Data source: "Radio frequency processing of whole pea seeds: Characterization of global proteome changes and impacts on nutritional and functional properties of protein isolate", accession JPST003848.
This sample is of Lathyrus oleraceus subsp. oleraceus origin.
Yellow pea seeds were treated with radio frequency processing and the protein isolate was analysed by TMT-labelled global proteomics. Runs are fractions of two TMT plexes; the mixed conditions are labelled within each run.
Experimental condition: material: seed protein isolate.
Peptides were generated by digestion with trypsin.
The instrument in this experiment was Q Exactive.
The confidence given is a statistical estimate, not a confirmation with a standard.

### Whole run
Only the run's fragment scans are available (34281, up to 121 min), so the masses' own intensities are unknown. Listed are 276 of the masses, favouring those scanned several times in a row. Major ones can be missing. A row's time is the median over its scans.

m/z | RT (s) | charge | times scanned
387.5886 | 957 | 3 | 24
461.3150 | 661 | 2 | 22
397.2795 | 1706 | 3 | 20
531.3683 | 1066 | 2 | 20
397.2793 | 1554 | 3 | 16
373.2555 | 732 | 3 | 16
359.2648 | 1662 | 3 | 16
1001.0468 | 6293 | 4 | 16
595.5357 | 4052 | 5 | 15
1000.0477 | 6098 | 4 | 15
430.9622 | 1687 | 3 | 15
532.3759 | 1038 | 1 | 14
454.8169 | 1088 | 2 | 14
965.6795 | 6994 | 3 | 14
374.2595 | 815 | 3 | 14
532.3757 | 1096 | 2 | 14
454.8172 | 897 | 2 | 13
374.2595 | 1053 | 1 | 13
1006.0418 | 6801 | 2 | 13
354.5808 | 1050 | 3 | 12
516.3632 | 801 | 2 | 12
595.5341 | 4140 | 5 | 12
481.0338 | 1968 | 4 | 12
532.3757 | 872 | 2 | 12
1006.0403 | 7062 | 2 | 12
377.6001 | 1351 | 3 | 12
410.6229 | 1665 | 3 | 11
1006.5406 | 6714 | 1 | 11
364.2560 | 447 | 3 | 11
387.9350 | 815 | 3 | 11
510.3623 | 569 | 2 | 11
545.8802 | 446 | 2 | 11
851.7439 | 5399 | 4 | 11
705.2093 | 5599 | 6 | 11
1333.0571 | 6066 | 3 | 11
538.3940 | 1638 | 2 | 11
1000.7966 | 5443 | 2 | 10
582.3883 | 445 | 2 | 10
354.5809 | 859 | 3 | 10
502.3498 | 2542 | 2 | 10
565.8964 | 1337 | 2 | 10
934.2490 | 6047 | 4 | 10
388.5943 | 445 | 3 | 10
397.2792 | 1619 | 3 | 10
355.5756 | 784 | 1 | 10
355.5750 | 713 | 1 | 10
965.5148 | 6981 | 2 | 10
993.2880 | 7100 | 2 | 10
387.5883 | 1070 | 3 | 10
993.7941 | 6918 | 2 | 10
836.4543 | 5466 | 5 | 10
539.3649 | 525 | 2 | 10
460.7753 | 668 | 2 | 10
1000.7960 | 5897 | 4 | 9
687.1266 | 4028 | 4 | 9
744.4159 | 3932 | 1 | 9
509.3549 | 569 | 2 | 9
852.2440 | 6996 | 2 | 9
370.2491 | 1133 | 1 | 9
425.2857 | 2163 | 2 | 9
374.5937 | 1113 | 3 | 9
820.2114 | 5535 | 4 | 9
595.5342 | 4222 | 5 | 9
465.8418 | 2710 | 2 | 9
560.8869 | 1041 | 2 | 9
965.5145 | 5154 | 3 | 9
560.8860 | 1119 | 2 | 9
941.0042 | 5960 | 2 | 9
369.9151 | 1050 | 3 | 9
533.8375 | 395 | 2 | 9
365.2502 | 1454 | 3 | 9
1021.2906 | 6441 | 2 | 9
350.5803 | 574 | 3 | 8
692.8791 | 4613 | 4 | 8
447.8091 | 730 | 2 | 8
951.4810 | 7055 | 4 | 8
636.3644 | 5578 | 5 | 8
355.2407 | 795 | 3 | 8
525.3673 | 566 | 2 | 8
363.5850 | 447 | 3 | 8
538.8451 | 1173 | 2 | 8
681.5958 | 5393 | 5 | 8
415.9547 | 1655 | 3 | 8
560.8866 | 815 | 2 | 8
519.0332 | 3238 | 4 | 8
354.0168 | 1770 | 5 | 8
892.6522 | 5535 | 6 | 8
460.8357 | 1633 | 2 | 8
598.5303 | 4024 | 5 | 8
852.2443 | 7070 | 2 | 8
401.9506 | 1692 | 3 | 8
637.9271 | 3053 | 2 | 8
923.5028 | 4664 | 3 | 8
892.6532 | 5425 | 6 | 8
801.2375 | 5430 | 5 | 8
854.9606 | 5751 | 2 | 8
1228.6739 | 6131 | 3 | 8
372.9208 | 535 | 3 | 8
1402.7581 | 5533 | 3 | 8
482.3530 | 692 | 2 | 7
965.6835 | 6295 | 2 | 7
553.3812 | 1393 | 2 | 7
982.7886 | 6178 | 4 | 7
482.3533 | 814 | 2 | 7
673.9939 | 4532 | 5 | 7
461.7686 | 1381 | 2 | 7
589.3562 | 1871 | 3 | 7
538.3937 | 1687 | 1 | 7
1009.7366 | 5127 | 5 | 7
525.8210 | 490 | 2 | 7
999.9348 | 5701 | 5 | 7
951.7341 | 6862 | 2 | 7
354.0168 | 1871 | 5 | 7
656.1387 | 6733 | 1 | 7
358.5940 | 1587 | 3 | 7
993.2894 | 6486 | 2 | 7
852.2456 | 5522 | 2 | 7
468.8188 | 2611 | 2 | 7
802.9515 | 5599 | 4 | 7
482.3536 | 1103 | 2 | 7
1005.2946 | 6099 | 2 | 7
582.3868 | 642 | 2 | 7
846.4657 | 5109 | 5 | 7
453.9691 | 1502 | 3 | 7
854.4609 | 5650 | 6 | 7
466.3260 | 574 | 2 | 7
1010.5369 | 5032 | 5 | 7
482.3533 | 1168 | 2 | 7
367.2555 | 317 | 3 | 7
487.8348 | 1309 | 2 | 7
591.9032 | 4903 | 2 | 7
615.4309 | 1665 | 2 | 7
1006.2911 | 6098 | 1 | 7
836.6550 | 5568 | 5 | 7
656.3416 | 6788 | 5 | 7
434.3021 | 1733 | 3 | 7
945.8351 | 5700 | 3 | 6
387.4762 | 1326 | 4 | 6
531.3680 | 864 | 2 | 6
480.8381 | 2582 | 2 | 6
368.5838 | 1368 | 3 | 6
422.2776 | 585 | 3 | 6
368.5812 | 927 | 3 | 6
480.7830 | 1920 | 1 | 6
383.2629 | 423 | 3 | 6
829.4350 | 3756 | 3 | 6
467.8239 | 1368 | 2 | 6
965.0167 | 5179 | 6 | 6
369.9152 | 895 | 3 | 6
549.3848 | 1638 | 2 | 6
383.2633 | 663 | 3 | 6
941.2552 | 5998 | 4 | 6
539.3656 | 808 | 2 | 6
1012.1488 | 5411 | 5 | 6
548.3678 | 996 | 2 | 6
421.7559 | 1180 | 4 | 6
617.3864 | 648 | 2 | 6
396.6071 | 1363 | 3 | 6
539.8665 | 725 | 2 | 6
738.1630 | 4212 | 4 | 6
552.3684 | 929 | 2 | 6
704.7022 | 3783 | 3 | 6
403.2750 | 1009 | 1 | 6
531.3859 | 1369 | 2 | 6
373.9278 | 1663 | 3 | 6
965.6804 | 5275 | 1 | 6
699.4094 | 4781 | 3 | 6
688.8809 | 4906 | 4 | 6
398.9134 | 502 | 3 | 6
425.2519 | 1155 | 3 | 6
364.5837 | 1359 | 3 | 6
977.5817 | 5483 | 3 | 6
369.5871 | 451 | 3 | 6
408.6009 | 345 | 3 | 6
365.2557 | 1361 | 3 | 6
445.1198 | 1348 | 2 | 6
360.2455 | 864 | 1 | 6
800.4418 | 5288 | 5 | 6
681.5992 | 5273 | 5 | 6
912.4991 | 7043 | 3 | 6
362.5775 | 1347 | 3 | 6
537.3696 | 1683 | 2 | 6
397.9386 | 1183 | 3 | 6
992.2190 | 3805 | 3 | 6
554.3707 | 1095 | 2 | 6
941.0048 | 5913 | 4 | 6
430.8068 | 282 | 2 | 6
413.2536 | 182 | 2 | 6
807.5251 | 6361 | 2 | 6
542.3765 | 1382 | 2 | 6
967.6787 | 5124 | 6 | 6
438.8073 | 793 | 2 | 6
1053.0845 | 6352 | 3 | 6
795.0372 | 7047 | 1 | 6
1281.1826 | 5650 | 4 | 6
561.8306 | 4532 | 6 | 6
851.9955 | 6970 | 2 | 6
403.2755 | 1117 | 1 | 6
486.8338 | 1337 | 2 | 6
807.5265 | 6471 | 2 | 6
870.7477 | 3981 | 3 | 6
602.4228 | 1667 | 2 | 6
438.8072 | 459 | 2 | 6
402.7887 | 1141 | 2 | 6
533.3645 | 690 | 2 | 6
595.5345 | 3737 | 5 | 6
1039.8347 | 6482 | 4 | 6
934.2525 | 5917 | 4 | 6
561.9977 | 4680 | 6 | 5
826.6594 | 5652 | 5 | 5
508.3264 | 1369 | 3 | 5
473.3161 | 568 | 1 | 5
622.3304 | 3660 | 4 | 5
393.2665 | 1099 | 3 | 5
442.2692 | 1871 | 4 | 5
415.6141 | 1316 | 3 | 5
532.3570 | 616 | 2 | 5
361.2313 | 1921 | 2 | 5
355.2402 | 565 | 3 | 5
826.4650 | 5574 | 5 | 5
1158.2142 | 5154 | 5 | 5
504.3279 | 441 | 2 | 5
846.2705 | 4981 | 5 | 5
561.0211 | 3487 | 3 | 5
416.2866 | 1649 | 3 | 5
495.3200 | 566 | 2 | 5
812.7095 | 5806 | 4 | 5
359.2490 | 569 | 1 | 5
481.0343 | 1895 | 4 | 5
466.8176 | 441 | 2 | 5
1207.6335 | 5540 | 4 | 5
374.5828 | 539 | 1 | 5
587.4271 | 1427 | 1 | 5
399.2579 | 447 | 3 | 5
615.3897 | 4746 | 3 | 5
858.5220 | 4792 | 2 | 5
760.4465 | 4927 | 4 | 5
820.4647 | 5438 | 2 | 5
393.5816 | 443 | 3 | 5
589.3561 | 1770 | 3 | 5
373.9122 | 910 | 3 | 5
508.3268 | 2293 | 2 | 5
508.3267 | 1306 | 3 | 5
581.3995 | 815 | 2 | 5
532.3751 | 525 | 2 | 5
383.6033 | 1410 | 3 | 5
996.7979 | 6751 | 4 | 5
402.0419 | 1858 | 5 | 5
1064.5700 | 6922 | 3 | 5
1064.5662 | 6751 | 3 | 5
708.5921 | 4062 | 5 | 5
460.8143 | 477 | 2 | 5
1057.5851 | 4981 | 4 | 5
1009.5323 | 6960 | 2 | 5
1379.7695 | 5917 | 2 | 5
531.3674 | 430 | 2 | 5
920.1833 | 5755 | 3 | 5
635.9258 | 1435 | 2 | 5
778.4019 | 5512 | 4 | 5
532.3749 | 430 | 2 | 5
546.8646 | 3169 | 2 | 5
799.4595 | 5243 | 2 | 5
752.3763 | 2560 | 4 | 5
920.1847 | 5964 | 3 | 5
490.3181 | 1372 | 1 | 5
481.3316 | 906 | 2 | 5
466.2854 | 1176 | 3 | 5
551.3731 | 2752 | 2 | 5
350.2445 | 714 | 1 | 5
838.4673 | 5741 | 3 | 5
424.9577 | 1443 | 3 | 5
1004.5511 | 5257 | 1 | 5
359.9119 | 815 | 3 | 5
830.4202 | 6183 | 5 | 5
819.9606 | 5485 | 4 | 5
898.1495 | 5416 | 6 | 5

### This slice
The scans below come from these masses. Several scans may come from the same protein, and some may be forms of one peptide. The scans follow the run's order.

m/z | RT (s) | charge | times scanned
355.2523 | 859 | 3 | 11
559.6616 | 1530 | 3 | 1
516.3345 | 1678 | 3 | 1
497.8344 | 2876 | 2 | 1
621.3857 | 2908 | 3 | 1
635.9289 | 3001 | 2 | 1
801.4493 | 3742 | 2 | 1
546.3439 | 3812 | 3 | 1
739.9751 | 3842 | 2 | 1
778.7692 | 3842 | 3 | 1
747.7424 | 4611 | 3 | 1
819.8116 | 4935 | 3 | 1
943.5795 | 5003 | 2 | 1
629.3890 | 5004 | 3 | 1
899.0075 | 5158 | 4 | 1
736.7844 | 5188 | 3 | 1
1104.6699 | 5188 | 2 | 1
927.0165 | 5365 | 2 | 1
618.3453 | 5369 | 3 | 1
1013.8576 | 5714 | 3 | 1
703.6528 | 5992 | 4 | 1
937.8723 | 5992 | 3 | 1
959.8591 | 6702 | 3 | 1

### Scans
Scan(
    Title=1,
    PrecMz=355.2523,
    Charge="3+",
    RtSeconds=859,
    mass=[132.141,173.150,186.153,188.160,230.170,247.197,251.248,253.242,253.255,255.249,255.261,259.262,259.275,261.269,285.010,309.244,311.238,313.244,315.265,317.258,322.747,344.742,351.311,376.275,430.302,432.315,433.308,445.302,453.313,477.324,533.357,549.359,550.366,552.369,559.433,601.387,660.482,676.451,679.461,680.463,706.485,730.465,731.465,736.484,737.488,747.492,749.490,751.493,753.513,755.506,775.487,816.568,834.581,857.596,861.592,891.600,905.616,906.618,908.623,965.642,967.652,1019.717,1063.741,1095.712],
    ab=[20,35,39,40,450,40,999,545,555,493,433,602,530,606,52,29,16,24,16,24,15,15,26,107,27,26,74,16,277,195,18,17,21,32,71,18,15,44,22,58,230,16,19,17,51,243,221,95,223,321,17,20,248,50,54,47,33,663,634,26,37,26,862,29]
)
Annotation: no ion series assigned
Peptide call: not identified

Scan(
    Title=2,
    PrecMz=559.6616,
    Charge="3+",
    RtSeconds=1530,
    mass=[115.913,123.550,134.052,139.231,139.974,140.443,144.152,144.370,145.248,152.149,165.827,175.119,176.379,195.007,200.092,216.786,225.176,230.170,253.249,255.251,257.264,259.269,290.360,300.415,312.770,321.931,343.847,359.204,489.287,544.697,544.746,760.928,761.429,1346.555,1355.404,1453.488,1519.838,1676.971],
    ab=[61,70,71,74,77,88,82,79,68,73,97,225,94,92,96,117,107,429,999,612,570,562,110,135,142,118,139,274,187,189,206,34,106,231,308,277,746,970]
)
Annotation: no ion series assigned
Peptide call: no confident match

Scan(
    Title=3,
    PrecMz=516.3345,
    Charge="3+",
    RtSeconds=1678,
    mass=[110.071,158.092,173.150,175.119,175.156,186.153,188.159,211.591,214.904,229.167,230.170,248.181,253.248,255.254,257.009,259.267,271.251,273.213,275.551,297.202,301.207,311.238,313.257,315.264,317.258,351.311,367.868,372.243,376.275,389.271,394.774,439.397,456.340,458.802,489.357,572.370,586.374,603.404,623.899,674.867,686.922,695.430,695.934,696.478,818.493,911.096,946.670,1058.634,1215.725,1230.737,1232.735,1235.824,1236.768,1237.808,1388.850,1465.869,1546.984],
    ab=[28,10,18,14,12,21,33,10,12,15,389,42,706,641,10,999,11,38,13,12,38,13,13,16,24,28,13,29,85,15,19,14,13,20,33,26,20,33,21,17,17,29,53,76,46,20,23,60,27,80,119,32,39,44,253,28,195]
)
Annotation: 230.170 -> whole tag | 1546.984 -> precursor | 376.275 -> y1 | 1058.634 -> b6 | 818.493 -> y5 | 301.207 -> b1 | 273.213 -> a1 | 603.404 -> y3 | 489.357 -> y2 | 372.243 -> b2 | 623.899 -> y7^2 | 586.374 -> b7^2
Peptide call: (tmt)-AAK(tmt)SQNLK(tmt) - probable, 90%
Source protein: Uncharacterized protein (KIW84_040763, A0A9D5AKI1)

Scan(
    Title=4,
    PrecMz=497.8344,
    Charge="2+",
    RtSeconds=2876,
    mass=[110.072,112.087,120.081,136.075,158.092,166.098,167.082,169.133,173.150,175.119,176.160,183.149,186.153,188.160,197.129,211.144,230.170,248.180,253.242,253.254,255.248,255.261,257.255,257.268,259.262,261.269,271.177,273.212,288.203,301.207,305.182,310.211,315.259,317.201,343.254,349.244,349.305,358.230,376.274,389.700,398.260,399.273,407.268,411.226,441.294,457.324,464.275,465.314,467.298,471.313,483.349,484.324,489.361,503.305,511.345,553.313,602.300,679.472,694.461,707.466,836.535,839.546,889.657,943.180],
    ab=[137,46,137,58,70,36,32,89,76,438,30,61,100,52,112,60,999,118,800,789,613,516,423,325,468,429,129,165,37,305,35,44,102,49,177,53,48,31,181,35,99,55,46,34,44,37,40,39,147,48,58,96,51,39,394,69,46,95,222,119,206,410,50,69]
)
Annotation: 230.170 -> whole tag | 175.119 -> y1 | 511.345 -> b3 | 301.207 -> b1 | 694.461 -> y6 | 273.212 -> a1 | 467.298 -> y4-NH3 | 271.177 -> y2-NH3 | 707.466 -> b5 | 398.260 -> b2 | 484.324 -> y4 | 679.472 -> a5 | 158.092 -> y1-NH3 | 483.349 -> a3 | 407.268 -> int. PLPV | 112.087 -> Imm-R-NH3 | 310.211 -> int. LPV | 288.203 -> y2
Peptide call: (tmt)-APLPVIR - possible, 55%
Source protein: UBX domain-containing protein (KIW84_043335, A0A9D4XF23), if the peptide is right

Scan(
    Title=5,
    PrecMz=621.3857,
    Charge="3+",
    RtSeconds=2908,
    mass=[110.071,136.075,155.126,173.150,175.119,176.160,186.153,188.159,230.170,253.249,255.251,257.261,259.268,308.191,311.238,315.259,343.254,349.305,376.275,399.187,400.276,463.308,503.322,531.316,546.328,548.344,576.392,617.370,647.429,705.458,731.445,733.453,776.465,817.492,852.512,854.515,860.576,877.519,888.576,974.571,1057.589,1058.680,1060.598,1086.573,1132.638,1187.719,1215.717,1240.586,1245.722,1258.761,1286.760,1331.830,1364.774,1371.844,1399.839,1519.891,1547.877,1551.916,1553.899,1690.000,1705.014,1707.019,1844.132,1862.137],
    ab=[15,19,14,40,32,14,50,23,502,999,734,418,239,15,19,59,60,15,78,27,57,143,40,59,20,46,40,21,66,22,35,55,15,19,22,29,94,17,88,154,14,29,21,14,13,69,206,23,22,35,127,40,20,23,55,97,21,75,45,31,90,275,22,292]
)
Annotation: 230.170 -> whole tag | 1862.137 -> precursor | 1215.717 -> b7 | 974.571 -> y7 | 463.308 -> y2 | 1286.760 -> b8 | 1519.891 -> y10 | 860.576 -> a4 | 888.576 -> b4 | 376.275 -> y1 | 1187.719 -> a7 | 647.429 -> y4 | 343.254 -> b1 | 315.259 -> a1 | 531.316 -> b3 | 400.276 -> b2 | 1399.839 -> b9 | 1331.830 -> y8 | 576.392 -> y3 | 503.322 -> a3 | 1258.761 -> a8 | 399.187 -> int. PTEA | 1371.844 -> a9 | 546.328 -> int. GMK(tmt) | 877.519 -> y6 | 776.465 -> y5
Peptide call: (tmt)-LGMK(tmt)PTEAISK(tmt) - confident, 99%
Source protein: Galactokinase (KIW84_040829, A0A9D5AQB7)

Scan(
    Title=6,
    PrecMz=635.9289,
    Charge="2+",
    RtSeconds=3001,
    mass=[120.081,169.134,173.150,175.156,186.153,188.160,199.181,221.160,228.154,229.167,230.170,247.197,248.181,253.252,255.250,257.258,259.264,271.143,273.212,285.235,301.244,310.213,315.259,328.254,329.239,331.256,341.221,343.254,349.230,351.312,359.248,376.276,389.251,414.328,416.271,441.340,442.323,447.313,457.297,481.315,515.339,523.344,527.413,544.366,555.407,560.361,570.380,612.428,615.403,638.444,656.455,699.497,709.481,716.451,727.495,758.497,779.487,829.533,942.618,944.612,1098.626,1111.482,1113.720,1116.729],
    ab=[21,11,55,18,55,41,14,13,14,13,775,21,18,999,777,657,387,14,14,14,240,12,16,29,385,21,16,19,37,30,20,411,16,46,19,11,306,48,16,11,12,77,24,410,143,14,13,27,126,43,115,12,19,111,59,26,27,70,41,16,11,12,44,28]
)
Annotation: 230.170 -> whole tag | 376.276 -> y1 | 544.366 -> y3 | 329.239 -> b1 | 442.323 -> b2 | 301.244 -> a1 | 555.407 -> b3 | 615.403 -> y4 | 656.455 -> b4 | 716.451 -> y5 | 829.533 -> y6 | 727.495 -> b5 | 447.313 -> y2 | 414.328 -> a2 | 638.444 -> b4-H2O | 942.618 -> y7 | 527.413 -> a3 | 359.248 -> y1-NH3 | 709.481 -> b5-H2O | 699.497 -> a5
Peptide call: (tmt)-VIITAPAK(tmt) - confident, 99%
Source protein: Glyceraldehyde-3-phosphate dehydrogenase B, chloroplastic (GAPB, P12859)

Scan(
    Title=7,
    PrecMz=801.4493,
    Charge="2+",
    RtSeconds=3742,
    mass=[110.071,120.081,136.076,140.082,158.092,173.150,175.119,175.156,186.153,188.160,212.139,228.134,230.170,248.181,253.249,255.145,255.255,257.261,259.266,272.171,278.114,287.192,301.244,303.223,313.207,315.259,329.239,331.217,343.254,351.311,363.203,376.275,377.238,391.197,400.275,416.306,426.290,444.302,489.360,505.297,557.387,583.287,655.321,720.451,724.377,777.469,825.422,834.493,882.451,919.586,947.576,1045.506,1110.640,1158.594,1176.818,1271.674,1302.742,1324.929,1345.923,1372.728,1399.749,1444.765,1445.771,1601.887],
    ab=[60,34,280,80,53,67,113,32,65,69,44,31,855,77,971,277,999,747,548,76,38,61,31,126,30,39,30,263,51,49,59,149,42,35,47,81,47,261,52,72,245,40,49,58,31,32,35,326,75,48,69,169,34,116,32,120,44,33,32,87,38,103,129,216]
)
Annotation: 230.170 -> whole tag | 834.493 -> b6 | 136.076 -> Imm-Y | 255.145 -> y2-NH3 | 331.217 -> b1 | 444.302 -> b2 | 557.387 -> b3 | 1601.887 -> precursor | 1045.506 -> y9 | 303.223 -> a1 | 1271.674 -> y11 | 1158.594 -> y10 | 175.119 -> y1 | 416.306 -> a2 | 272.171 -> y2 | 882.451 -> y8 | 947.576 -> b7 | 720.451 -> b4 | 158.092 -> y1-NH3 | 655.321 -> y5 | 919.586 -> a7 | 426.290 -> b2-H2O | 278.114 -> int. YGG | 825.422 -> y7 | 391.197 -> int. LYGG | 1110.640 -> b8 | 777.469 -> b5 | 228.134 -> int. GGI
Peptide call: (tmt)-TLLYGGIYGYPR - confident, 99%
Source protein: Fructose-1,6-bisphosphatase, chloroplastic (FBP, P46275)

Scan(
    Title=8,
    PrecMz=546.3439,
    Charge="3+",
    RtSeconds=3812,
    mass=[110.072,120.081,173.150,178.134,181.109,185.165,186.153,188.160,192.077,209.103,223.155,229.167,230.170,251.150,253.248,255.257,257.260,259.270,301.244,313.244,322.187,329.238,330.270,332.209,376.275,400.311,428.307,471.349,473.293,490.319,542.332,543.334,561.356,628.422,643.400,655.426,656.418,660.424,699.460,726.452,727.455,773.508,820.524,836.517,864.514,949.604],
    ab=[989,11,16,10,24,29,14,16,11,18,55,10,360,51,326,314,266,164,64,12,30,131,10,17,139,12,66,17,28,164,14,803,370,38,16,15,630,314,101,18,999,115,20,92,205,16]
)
Annotation: 727.455 -> b5 | 110.072 -> Imm-H | 543.334 -> b3 | 656.418 -> b4 | 561.356 -> y3 | 230.170 -> whole tag | 660.424 -> y4 | 864.514 -> b6 | 490.319 -> y2 | 376.275 -> y1 | 329.238 -> b1 | 773.508 -> y5 | 699.460 -> a5 | 836.517 -> a6 | 428.307 -> b2 | 301.244 -> a1 | 223.155 -> int. HL-CO | 251.150 -> int. HL | 628.422 -> a4 | 322.187 -> int. LAH | 473.293 -> y2-NH3 | 181.109 -> int. AH-CO | 209.103 -> int. AH | 643.400 -> y4-NH3 | 400.311 -> a2
Peptide call: (tmt)-VVDLAHLVANK(tmt) - confident, 99%
Source protein: Glyceraldehyde-3-phosphate dehydrogenase B, chloroplastic (GAPB, P12859)

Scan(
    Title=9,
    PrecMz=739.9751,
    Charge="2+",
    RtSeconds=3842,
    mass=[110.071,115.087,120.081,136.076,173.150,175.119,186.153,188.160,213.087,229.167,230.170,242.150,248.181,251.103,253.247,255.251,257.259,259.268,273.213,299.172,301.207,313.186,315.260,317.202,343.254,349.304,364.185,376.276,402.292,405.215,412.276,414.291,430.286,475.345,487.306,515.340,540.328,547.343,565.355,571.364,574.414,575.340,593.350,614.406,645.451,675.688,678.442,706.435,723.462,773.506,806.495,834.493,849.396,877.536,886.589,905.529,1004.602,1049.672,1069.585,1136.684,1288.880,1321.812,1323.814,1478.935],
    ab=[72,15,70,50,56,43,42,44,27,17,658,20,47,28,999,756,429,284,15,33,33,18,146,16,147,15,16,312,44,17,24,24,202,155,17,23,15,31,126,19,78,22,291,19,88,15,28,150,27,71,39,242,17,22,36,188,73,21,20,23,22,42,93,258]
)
Annotation: 230.170 -> whole tag | 376.276 -> y1 | 593.350 -> b3 | 1478.935 -> precursor | 430.286 -> b2 | 475.345 -> y2 | 706.435 -> b4 | 343.254 -> b1 | 315.260 -> a1 | 565.355 -> a3 | 1004.602 -> b7 | 773.506 -> y5 | 136.076 -> Imm-Y | 402.292 -> a2 | 886.589 -> y6 | 299.172 -> int. INA | 678.442 -> a4 | 412.276 -> b2-H2O | 1136.684 -> y8 | 575.340 -> b3-H2O | 364.185 -> int. SYI
Peptide call: (tmt)-ISYINAIVK(tmt) - likely, 75%

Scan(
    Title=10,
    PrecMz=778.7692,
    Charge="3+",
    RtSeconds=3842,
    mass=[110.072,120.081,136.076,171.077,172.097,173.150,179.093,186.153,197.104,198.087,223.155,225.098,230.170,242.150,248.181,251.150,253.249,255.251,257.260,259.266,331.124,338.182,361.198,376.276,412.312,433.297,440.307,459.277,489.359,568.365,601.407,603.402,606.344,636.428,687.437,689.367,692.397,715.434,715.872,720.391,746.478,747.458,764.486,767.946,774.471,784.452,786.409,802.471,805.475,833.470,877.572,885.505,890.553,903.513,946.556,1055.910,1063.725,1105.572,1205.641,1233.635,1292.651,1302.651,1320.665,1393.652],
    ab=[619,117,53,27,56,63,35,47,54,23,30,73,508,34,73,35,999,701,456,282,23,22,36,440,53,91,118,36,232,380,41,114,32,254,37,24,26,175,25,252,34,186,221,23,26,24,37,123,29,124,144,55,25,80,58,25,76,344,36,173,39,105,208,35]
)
Annotation: 110.072 -> Imm-H | 230.170 -> whole tag | 376.276 -> y1 | 568.365 -> b3 | 1105.572 -> b8 | 636.428 -> y3 | 489.359 -> y2 | 764.486 -> y4 | 1320.665 -> b10 | 747.458 -> y4-NH3 | 715.434 -> b4 | 1233.635 -> b9 | 877.572 -> y5 | 802.471 -> b5 | 440.307 -> b2 | 120.081 -> Imm-F | 1302.651 -> b10-H2O | 903.513 -> b6 | 225.098 -> int. SH | 885.505 -> b6-H2O | 197.104 -> int. SH-CO | 412.312 -> a2 | 687.437 -> a4 | 1205.641 -> a9 | 251.150 -> int. HL | 746.478 -> y4-H2O | 242.150 -> int. LQ | 223.155 -> int. HL-CO | 774.471 -> a5 | 784.452 -> b5-H2O | 331.124 -> int. SDQ | 338.182 -> int. SHL
Peptide call: (tmt)-PLQFSTSDQSHLQFLK(tmt) - confident, 99%
Source protein: E1 ubiquitin-activating enzyme (KIW84_021777, A0A9D4YDA1)

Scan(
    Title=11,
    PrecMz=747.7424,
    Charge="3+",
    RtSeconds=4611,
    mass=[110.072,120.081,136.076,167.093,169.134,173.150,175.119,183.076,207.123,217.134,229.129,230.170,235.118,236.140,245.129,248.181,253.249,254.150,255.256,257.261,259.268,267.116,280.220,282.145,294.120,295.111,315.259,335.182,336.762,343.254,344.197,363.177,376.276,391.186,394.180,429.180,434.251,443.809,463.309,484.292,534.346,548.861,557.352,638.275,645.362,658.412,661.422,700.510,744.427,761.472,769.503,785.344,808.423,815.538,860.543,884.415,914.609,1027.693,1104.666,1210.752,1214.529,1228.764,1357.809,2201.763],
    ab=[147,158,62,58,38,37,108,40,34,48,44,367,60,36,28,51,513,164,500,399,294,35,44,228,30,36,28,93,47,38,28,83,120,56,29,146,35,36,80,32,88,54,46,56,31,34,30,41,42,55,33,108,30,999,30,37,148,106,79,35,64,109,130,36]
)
Annotation: 815.538 -> b3 | 230.170 -> whole tag | 120.081 -> Imm-F | 914.609 -> b4 | 1357.809 -> b8 | 1228.764 -> b7 | 175.119 -> y1 | 785.344 -> y6 | 1027.693 -> b5 | 1214.529 -> y10 | 638.275 -> y5 | 548.861 -> b6-H2O^2 | 700.510 -> b2 | 884.415 -> y7 | 1210.752 -> b7-H2O
Peptide call: [+229.1629]-K[+229.1629]LDVISNEVFSNC[+45.9877]LR - probable, 90%
Source protein: Fructose-1,6-bisphosphatase, chloroplastic (FBP, P46275)

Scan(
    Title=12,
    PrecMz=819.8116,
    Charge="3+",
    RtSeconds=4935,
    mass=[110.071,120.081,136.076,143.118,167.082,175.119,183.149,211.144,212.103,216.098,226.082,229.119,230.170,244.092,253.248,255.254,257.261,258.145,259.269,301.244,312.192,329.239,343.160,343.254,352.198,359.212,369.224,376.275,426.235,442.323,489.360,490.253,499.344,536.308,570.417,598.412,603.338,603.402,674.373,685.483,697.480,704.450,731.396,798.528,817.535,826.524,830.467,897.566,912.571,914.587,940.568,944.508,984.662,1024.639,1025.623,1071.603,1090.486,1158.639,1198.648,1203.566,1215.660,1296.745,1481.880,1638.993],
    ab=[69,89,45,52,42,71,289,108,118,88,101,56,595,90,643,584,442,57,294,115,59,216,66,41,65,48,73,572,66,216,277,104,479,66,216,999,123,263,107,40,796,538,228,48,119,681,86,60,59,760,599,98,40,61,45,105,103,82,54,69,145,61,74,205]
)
Annotation: 598.412 -> b4 | 697.480 -> b5 | 914.587 -> y6 | 826.524 -> b6 | 940.568 -> b7 | 230.170 -> whole tag | 376.275 -> y1 | 704.450 -> y4 | 499.344 -> b3 | 183.149 -> int. PI-CO | 489.360 -> y2 | 603.402 -> y3 | 570.417 -> a4 | 329.239 -> b1 | 442.323 -> b2 | 1215.660 -> b10 | 817.535 -> y5 | 301.244 -> a1 | 211.144 -> int. PI | 1071.603 -> b8 | 226.082 -> int. EN-H2O | 244.092 -> int. EN | 216.098 -> int. SQ | 1158.639 -> b9 | 343.160 -> int. VEN | 426.235 -> int. LSQP | 1024.639 -> y7-H2O | 897.566 -> y6-NH3 | 912.571 -> a7 | 312.192 -> int. PIT | 258.145 -> int. SGL | 229.119 -> int. VE | 798.528 -> a6 | 1025.623 -> y7-NH3
Peptide call: (tmt)-VLGVVENMSGLSQPITNLK(tmt) - confident, 99%
Source protein: Cytosolic Fe-S cluster assembly factor NBP35 (NBP35, A0A9D5A310)

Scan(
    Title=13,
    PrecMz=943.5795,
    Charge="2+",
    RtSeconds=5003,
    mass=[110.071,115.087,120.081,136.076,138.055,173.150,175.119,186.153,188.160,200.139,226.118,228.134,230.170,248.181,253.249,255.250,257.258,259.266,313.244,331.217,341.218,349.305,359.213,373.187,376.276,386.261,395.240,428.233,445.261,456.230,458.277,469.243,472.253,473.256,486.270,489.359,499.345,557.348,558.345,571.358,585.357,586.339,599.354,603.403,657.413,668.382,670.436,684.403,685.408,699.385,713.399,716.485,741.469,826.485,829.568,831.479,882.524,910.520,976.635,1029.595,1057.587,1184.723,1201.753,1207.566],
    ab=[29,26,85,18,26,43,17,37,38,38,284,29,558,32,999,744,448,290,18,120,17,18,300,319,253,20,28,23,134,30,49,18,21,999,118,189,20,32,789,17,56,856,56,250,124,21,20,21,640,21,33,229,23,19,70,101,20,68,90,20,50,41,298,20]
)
Annotation: 473.256 -> b2 | 586.339 -> b3 | 558.345 -> a3 | 685.408 -> b4 | 230.170 -> whole tag | 373.187 -> int. PQF | 359.213 -> b1 | 1201.753 -> y8 | 226.118 -> int. PQ | 376.276 -> y1 | 603.403 -> y3 | 716.485 -> y4 | 489.359 -> y2 | 445.261 -> a2 | 657.413 -> a4 | 331.217 -> a1 | 486.270 -> int. PQFI | 976.635 -> y6 | 120.081 -> Imm-F | 829.568 -> y5 | 910.520 -> b6 | 599.354 -> int. PQFIL | 1057.587 -> b7 | 1184.723 -> y8-NH3 | 200.139 -> int. NI-CO | 713.399 -> int. PQFILN | 456.230 -> b2-NH3 | 228.134 -> int. NI | 668.382 -> b4-NH3 | 472.253 -> int. VPQF | 882.524 -> a6 | 1029.595 -> a7 | 341.218 -> int. ILN
Peptide call: (tmt)-ENIVPQFILNLK(tmt) - confident, 99%
Source protein: Galactokinase (KIW84_040829, A0A9D5AQB7)

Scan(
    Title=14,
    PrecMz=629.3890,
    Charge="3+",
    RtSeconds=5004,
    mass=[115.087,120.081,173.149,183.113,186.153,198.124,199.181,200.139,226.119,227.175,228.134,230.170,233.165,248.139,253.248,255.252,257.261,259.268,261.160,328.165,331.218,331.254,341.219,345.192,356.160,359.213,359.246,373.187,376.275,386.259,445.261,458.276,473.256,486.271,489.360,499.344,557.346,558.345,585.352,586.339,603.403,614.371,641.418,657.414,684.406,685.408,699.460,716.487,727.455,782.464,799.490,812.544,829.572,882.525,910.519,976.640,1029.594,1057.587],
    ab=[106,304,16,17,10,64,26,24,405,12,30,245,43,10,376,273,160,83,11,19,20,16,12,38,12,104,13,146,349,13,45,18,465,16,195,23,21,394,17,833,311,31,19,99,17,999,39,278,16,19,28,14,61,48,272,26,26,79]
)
The same neutral mass as scan 13, at another charge and at about the same time. Recurring here: scan 13's b6, b7, y1, y2, y3, y4, y5 and y6.
Annotation: 685.408 -> b4 | 586.339 -> b3 | 473.256 -> b2 | 226.119 -> int. PQ | 558.345 -> a3 | 376.275 -> y1 | 603.403 -> y3 | 120.081 -> Imm-F | 716.487 -> y4 | 910.519 -> b6 | 230.170 -> whole tag | 489.360 -> y2 | 373.187 -> int. PQF | 359.213 -> b1 | 657.414 -> a4 | 1057.587 -> b7 | 198.124 -> int. PQ-CO | 829.572 -> y5 | 882.525 -> a6 | 445.261 -> a2 | 233.165 -> int. FI-CO | 699.460 -> y4-NH3 | 228.134 -> int. NI | 976.640 -> y6 | 199.181 -> int. IL-CO | 1029.594 -> a7 | 200.139 -> int. NI-CO | 331.218 -> a1 | 782.464 -> b5 | 486.271 -> int. PQFI | 812.544 -> y5-NH3 | 359.246 -> y1-NH3 | 341.219 -> int. ILN | 227.175 -> int. IL | 261.160 -> int. FI
Peptide call: (tmt)-ENIVPQFILNLK(tmt) - confident, 99%
Source protein: Galactokinase (KIW84_040829, A0A9D5AQB7)

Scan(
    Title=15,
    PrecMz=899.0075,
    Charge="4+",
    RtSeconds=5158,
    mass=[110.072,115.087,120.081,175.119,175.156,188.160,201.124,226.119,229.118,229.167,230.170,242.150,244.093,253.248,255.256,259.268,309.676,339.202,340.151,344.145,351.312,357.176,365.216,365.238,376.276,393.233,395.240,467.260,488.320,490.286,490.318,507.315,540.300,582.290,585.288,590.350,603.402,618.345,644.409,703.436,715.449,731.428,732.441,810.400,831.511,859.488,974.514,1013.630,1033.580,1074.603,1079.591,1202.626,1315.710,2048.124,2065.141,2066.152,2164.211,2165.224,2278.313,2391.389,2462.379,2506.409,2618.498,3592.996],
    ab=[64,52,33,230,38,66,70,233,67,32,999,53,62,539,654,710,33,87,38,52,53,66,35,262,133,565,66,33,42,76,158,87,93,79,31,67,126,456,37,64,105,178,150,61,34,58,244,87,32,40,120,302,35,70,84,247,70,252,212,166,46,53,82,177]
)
Annotation: no ion series assigned
Peptide call: no peptide assigned

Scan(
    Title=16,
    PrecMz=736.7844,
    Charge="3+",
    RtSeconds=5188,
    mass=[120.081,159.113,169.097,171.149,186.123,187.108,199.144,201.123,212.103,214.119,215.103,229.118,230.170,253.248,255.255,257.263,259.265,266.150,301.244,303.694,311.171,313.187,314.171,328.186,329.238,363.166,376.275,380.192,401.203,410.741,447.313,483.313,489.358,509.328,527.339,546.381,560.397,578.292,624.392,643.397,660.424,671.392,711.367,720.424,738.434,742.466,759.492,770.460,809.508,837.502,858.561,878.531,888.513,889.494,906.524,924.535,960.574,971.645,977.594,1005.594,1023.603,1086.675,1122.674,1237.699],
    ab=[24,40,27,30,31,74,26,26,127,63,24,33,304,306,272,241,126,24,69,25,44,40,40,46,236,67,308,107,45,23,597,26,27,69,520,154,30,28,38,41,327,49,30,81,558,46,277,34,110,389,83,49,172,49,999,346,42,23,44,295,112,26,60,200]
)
Annotation: 906.524 -> b7-H2O | 447.313 -> y2 | 738.434 -> b5 | 527.339 -> b3 | 837.502 -> b6 | 924.535 -> b7 | 660.424 -> y4 | 376.275 -> y1 | 230.170 -> whole tag | 1005.594 -> b8-H2O | 759.492 -> y5 | 329.238 -> b1 | 1237.699 -> b10 | 546.381 -> y3 | 212.103 -> int. PN | 1023.603 -> b8 | 809.508 -> a6 | 858.561 -> y6 | 720.424 -> b5-H2O | 187.108 -> int. VS | 509.328 -> b3-H2O | 301.244 -> a1 | 214.119 -> int. NV | 1122.674 -> b9 | 328.186 -> int. VDL | 742.466 -> y5-NH3 | 401.203 -> int. SVVD | 311.171 -> int. PNV | 643.397 -> y4-NH3 | 314.171 -> int. VVD | 313.187 -> int. VVN | 159.113 -> int. VS-CO | 624.392 -> b4 | 229.118 -> int. DL | 186.123 -> int. NV-CO | 171.149 -> int. VV-CO | 169.097 -> int. VS-H2O | 199.144 -> int. VV | 1086.675 -> y8 | 201.123 -> int. DL-CO | 215.103 -> int. VD | 971.645 -> y7
Peptide call: (tmt)-VPTPNVSVVDLVVNVAK(tmt) - confident, 99%
Source protein: Glyceraldehyde-3-phosphate dehydrogenase B, chloroplastic (GAPB, P12859)

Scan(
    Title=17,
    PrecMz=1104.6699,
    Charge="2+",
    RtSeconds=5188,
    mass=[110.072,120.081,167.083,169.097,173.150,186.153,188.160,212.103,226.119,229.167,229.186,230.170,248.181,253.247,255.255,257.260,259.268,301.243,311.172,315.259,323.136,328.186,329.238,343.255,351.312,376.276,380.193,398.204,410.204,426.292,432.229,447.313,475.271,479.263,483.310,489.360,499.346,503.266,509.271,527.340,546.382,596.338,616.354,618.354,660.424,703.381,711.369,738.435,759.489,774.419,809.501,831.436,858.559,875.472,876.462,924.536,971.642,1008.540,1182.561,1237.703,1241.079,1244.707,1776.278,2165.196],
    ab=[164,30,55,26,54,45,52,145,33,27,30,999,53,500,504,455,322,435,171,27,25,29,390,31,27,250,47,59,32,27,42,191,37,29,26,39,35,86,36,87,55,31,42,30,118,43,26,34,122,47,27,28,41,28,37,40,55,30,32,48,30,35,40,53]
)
Same neutral mass as scan 16, in a different charge state and at about the same time. Recurring here: that scan's b10, y1, y2, y3, y4, y5, y6 and y7.
Annotation: 230.170 -> whole tag | 301.243 -> a1 | 329.238 -> b1 | 376.276 -> y1 | 447.313 -> y2 | 311.172 -> int. PNV | 759.489 -> y5 | 660.424 -> y4 | 527.340 -> b3 | 398.204 -> int. PNVS | 971.642 -> y7 | 546.382 -> y3 | 1237.703 -> b10 | 858.559 -> y6 | 924.536 -> b7 | 509.271 -> int. PTPNV | 499.346 -> a3 | 738.435 -> b5 | 410.204 -> int. PTPN | 596.338 -> int. PNVSVV | 328.186 -> int. VDL | 426.292 -> b2
Peptide call: (tmt)-VPTPNVSVVDLVVNVAK(tmt) - confident, 99%
Source protein: Glyceraldehyde-3-phosphate dehydrogenase B, chloroplastic (GAPB, P12859)

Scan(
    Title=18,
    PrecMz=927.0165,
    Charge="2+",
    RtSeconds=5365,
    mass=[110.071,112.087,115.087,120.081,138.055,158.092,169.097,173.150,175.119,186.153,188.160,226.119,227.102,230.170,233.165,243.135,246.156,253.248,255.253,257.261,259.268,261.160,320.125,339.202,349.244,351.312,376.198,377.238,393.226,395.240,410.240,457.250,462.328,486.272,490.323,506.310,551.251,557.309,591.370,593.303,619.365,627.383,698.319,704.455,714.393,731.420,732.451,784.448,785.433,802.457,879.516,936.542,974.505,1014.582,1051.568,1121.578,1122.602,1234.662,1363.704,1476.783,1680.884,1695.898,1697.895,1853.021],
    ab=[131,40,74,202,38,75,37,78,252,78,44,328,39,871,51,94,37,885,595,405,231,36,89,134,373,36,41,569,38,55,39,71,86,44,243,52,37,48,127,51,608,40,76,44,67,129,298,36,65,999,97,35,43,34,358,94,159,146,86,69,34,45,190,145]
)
Annotation: 802.457 -> y7 | 230.170 -> whole tag | 619.365 -> b3 | 377.238 -> b1 | 349.244 -> a1 | 1051.568 -> b7 | 226.119 -> int. PQ | 732.451 -> b4 | 175.119 -> y1 | 490.323 -> b2 | 120.081 -> Imm-F | 1122.602 -> b8 | 1234.662 -> y11 | 1853.021 -> precursor | 339.202 -> int. PQL | 731.420 -> y6 | 591.370 -> a3 | 879.516 -> b5 | 1121.578 -> y10 | 243.135 -> int. IE | 320.125 -> int. FGD | 1363.704 -> y12 | 462.328 -> a2 | 158.092 -> y1-NH3 | 1476.783 -> y13 | 714.393 -> y6-NH3 | 785.433 -> y7-NH3 | 506.310 -> y4 | 233.165 -> int. IF-CO | 557.309 -> int. PQLFA | 704.455 -> a4 | 486.272 -> int. PQLF | 974.505 -> y9 | 376.198 -> y3-NH3 | 112.087 -> Imm-R-NH3 | 410.240 -> int. APQL | 393.226 -> y3 | 169.097 -> int. AP | 246.156 -> y2 | 261.160 -> int. IF | 936.542 -> b6
Peptide call: (tmt)-FIEIFGDAPQLFAR - confident, 99%
Source protein: Galactokinase (KIW84_040829, A0A9D5AQB7)

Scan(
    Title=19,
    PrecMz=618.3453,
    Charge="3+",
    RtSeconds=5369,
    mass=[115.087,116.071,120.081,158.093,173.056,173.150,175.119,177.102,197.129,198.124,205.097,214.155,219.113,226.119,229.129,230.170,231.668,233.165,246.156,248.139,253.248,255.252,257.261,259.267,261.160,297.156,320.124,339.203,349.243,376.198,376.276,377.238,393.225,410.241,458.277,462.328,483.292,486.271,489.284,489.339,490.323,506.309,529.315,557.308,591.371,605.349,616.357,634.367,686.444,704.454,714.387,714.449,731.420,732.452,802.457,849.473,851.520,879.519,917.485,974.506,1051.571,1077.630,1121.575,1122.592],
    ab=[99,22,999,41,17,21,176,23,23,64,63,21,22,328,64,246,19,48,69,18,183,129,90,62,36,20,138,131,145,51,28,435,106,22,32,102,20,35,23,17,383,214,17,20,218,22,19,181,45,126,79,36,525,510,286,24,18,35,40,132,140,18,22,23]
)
Same neutral mass as scan 18, at another charge and at about the same time. Recurring here: scan 18's y1, y2, y3, y4, y6, y7, y9 and y10.
Annotation: 120.081 -> Imm-F | 731.420 -> y6 | 732.452 -> b4 | 377.238 -> b1 | 490.323 -> b2 | 226.119 -> int. PQ | 802.457 -> y7 | 230.170 -> whole tag | 591.371 -> a3 | 506.309 -> y4 | 634.367 -> y5 | 175.119 -> y1 | 349.243 -> a1 | 1051.571 -> b7 | 320.124 -> int. FGD | 974.506 -> y9 | 339.203 -> int. PQL | 704.454 -> a4 | 393.225 -> y3 | 462.328 -> a2 | 714.387 -> y6-NH3 | 246.156 -> y2 | 198.124 -> int. PQ-CO | 229.129 -> y2-NH3 | 205.097 -> int. FG | 376.198 -> y3-NH3 | 233.165 -> int. IF-CO | 158.093 -> y1-NH3 | 917.485 -> y8 | 261.160 -> int. IF | 486.271 -> int. PQLF | 879.519 -> b5 | 177.102 -> int. FG-CO | 489.284 -> y4-NH3 | 219.113 -> int. FA | 1121.575 -> y10 | 410.241 -> int. APQL | 297.156 -> int. APQ | 557.308 -> int. PQLFA | 851.520 -> a5 | 173.056 -> int. GD
Peptide call: (tmt)-FIEIFGDAPQLFAR - confident, 99%
Source protein: Galactokinase (KIW84_040829, A0A9D5AQB7)

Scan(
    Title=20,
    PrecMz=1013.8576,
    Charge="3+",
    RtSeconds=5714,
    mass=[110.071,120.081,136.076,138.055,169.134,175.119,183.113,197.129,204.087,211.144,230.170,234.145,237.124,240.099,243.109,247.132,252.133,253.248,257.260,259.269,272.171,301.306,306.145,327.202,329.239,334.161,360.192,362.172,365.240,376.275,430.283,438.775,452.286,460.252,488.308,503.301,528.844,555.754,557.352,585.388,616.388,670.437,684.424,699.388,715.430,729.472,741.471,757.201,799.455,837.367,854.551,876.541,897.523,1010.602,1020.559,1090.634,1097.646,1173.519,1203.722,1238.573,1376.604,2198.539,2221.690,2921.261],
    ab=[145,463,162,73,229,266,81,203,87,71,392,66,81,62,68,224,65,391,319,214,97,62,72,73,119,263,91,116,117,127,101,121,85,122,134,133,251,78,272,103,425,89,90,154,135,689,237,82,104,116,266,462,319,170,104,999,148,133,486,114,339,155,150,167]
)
Annotation: 1090.634 -> b8 | 729.472 -> b5 | 1203.722 -> b9 | 120.081 -> Imm-F | 876.541 -> b6 | 616.388 -> b4 | 230.170 -> whole tag | 1376.604 -> y13 | 175.119 -> y1 | 136.076 -> Imm-Y | 503.301 -> b3 | 329.239 -> b1 | 837.367 -> y8 | 362.172 -> int. FVD | 360.192 -> int. PVY | 306.145 -> int. TGF
Peptide call: (tmt)-VSSIIFVDLPVYTGFTYATTNSGSDR - probable, 90%
Source protein: Serine carboxypeptidase-like 12 (KIW84_030905, A0A9D4XQZ2)

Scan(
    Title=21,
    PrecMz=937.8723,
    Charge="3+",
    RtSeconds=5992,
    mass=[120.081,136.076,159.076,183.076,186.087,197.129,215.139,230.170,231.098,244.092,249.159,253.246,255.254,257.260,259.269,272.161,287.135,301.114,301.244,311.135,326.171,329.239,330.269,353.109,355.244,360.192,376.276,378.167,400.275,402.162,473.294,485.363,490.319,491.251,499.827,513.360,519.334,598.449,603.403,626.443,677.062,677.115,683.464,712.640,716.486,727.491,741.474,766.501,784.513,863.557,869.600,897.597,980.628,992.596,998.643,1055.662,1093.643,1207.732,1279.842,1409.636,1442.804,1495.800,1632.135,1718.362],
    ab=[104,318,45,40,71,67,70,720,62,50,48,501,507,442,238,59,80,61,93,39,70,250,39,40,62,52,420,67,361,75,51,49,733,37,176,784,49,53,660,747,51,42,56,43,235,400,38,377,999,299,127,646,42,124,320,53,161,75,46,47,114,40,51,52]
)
Annotation: 784.513 -> b6 | 513.360 -> b3 | 626.443 -> b4 | 490.319 -> y2 | 230.170 -> whole tag | 603.403 -> y3 | 897.597 -> b7 | 376.276 -> y1 | 727.491 -> b5 | 766.501 -> b6-H2O | 400.275 -> b2 | 998.643 -> b8 | 136.076 -> Imm-Y | 863.557 -> y5 | 329.239 -> b1 | 716.486 -> y4 | 1093.643 -> y7 | 869.600 -> a7 | 992.596 -> y6 | 1442.804 -> b13 | 120.081 -> Imm-F | 301.244 -> a1 | 287.135 -> int. TGQ | 402.162 -> int. TGQD | 186.087 -> int. GQ | 215.139 -> int. IT | 378.167 -> int. TEF | 197.129 -> int. IT-H2O | 231.098 -> int. TE | 301.114 -> int. GQD | 272.161 -> int. ITG | 598.449 -> a4 | 1055.662 -> b9 | 473.294 -> y2-NH3 | 244.092 -> int. QD | 485.363 -> a3 | 159.076 -> int. TG | 980.628 -> b8-H2O | 491.251 -> int. LTEF
Peptide call: (tmt)-VALITGITGQDGSYLTEFLLNK(tmt) - confident, 99%
Source protein: GDP-mannose 4,6-dehydratase (KIW84_024501, A0A9D4YLQ8)

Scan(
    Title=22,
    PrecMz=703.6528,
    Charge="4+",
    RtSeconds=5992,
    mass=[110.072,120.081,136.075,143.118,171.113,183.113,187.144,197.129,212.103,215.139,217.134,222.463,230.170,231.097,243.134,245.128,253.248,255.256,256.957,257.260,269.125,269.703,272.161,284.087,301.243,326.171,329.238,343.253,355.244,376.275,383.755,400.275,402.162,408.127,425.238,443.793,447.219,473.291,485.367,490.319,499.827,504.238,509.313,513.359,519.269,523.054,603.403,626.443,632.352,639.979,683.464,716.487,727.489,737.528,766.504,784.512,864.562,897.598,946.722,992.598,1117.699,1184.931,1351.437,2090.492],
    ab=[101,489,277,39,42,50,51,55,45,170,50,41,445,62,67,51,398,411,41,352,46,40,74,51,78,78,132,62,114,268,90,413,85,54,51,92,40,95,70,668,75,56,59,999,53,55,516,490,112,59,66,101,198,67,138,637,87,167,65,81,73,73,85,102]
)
Same neutral mass as scan 21, at another charge and at about the same time. The peaks in common include scan 21's b5, b6, b7, y1, y2, y3, y4 and y6.
Annotation: 513.359 -> b3 | 490.319 -> y2 | 784.512 -> b6 | 603.403 -> y3 | 626.443 -> b4 | 120.081 -> Imm-F | 230.170 -> whole tag | 400.275 -> b2 | 136.075 -> Imm-Y | 376.275 -> y1 | 727.489 -> b5 | 215.139 -> int. IT | 897.598 -> b7 | 766.504 -> b6-H2O | 329.238 -> b1 | 716.487 -> y4 | 473.291 -> y2-NH3 | 402.162 -> int. TGQD | 992.598 -> y6 | 301.243 -> a1 | 272.161 -> int. ITG | 485.367 -> a3 | 231.097 -> int. TE | 197.129 -> int. IT-H2O | 187.144 -> int. IT-CO | 171.113 -> int. GI | 143.118 -> int. GI-CO
Peptide call: (tmt)-VALITGITGQDGSYLTEFLLNK(tmt) - confident, 99%
Source protein: GDP-mannose 4,6-dehydratase (KIW84_024501, A0A9D4YLQ8)

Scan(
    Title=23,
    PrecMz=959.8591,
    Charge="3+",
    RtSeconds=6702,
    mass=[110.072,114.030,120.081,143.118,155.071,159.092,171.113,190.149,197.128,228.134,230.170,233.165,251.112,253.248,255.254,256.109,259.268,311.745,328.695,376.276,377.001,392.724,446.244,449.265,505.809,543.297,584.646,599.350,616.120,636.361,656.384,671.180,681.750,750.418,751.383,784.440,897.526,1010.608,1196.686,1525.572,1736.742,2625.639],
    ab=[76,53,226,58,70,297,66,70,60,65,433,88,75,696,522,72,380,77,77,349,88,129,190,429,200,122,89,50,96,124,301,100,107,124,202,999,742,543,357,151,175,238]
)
Annotation: 784.440 -> b5 | 897.526 -> b6 | 1010.608 -> b7 | 230.170 -> whole tag | 1196.686 -> b8 | 376.276 -> y1 | 656.384 -> b4 | 159.092 -> Imm-W | 120.081 -> Imm-F | 751.383 -> y4 | 446.244 -> b2 | 636.361 -> y3 | 543.297 -> b3 | 171.113 -> int. AV | 228.134 -> int. VQ | 143.118 -> int. AV-CO
Peptide call: (tmt)-SEPIQLLWSFIAVQLGDDEMK(tmt) - confident, 99%
Source protein: UBX domain-containing protein (KIW84_043335, A0A9D4XF23)

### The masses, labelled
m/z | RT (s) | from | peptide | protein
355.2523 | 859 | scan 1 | unlabelled | -
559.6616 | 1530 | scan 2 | unlabelled | -
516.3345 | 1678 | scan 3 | (tmt)-AAK(tmt)SQNLK(tmt) | Uncharacterized protein (A0A9D5AKI1)
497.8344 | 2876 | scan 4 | (tmt)-APLPVIR (uncertain) | UBX domain-containing protein (A0A9D4XF23), if the peptide is right
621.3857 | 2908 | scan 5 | (tmt)-LGMK(tmt)PTEAISK(tmt) | Galactokinase (A0A9D5AQB7)
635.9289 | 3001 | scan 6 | (tmt)-VIITAPAK(tmt) | GAPB
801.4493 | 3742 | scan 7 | (tmt)-TLLYGGIYGYPR | FBP
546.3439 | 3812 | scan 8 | (tmt)-VVDLAHLVANK(tmt) | GAPB
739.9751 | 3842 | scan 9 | (tmt)-ISYINAIVK(tmt) (uncertain) | -
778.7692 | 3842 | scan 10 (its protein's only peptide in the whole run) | (tmt)-PLQFSTSDQSHLQFLK(tmt) | E1 ubiquitin-activating enzyme (A0A9D4YDA1) (rests on one peptide)
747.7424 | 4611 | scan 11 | [+229.1629]-K[+229.1629]LDVISNEVFSNC[+45.9877]LR | FBP
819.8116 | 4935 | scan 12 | (tmt)-VLGVVENMSGLSQPITNLK(tmt) | NBP35
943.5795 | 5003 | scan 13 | (tmt)-ENIVPQFILNLK(tmt) | Galactokinase (A0A9D5AQB7)
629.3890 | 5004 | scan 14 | (tmt)-ENIVPQFILNLK(tmt) | Galactokinase (A0A9D5AQB7)
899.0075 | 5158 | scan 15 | unlabelled | -
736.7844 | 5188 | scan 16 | (tmt)-VPTPNVSVVDLVVNVAK(tmt) | GAPB
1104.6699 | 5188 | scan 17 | (tmt)-VPTPNVSVVDLVVNVAK(tmt) | GAPB
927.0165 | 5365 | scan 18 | (tmt)-FIEIFGDAPQLFAR | Galactokinase (A0A9D5AQB7)
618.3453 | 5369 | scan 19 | (tmt)-FIEIFGDAPQLFAR | Galactokinase (A0A9D5AQB7)
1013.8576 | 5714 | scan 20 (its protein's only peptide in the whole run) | (tmt)-VSSIIFVDLPVYTGFTYATTNSGSDR | Serine carboxypeptidase-like 12 (A0A9D4XQZ2) (rests on one peptide)
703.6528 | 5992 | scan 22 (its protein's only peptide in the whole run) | (tmt)-VALITGITGQDGSYLTEFLLNK(tmt) | GDP-mannose 4,6-dehydratase (A0A9D4YLQ8) (rests on one peptide)
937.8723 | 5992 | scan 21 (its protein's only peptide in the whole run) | (tmt)-VALITGITGQDGSYLTEFLLNK(tmt) | GDP-mannose 4,6-dehydratase (A0A9D4YLQ8) (rests on one peptide)
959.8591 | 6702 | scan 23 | (tmt)-SEPIQLLWSFIAVQLGDDEMK(tmt) | UBX domain-containing protein (A0A9D4XF23)

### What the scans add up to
- Scans 5, 13, 14, 18 and 19: 3 peptides of Galactokinase (KIW84_040829, A0A9D5AQB7). These scans cover residues 39-52, 281-291 and 450-461 of its 497 residues.
- Scans 6, 8, 16 and 17: 3 peptides of Glyceraldehyde-3-phosphate dehydrogenase B, chloroplastic (GAPB, P12859). These scans cover residues 203-210, 321-337 and 411-421 of its 451 residues.
- Scans 7 and 11: 2 peptides of Fructose-1,6-bisphosphatase, chloroplastic (FBP, P46275). These scans cover residues 130-144 and 330-341 of its 407 residues.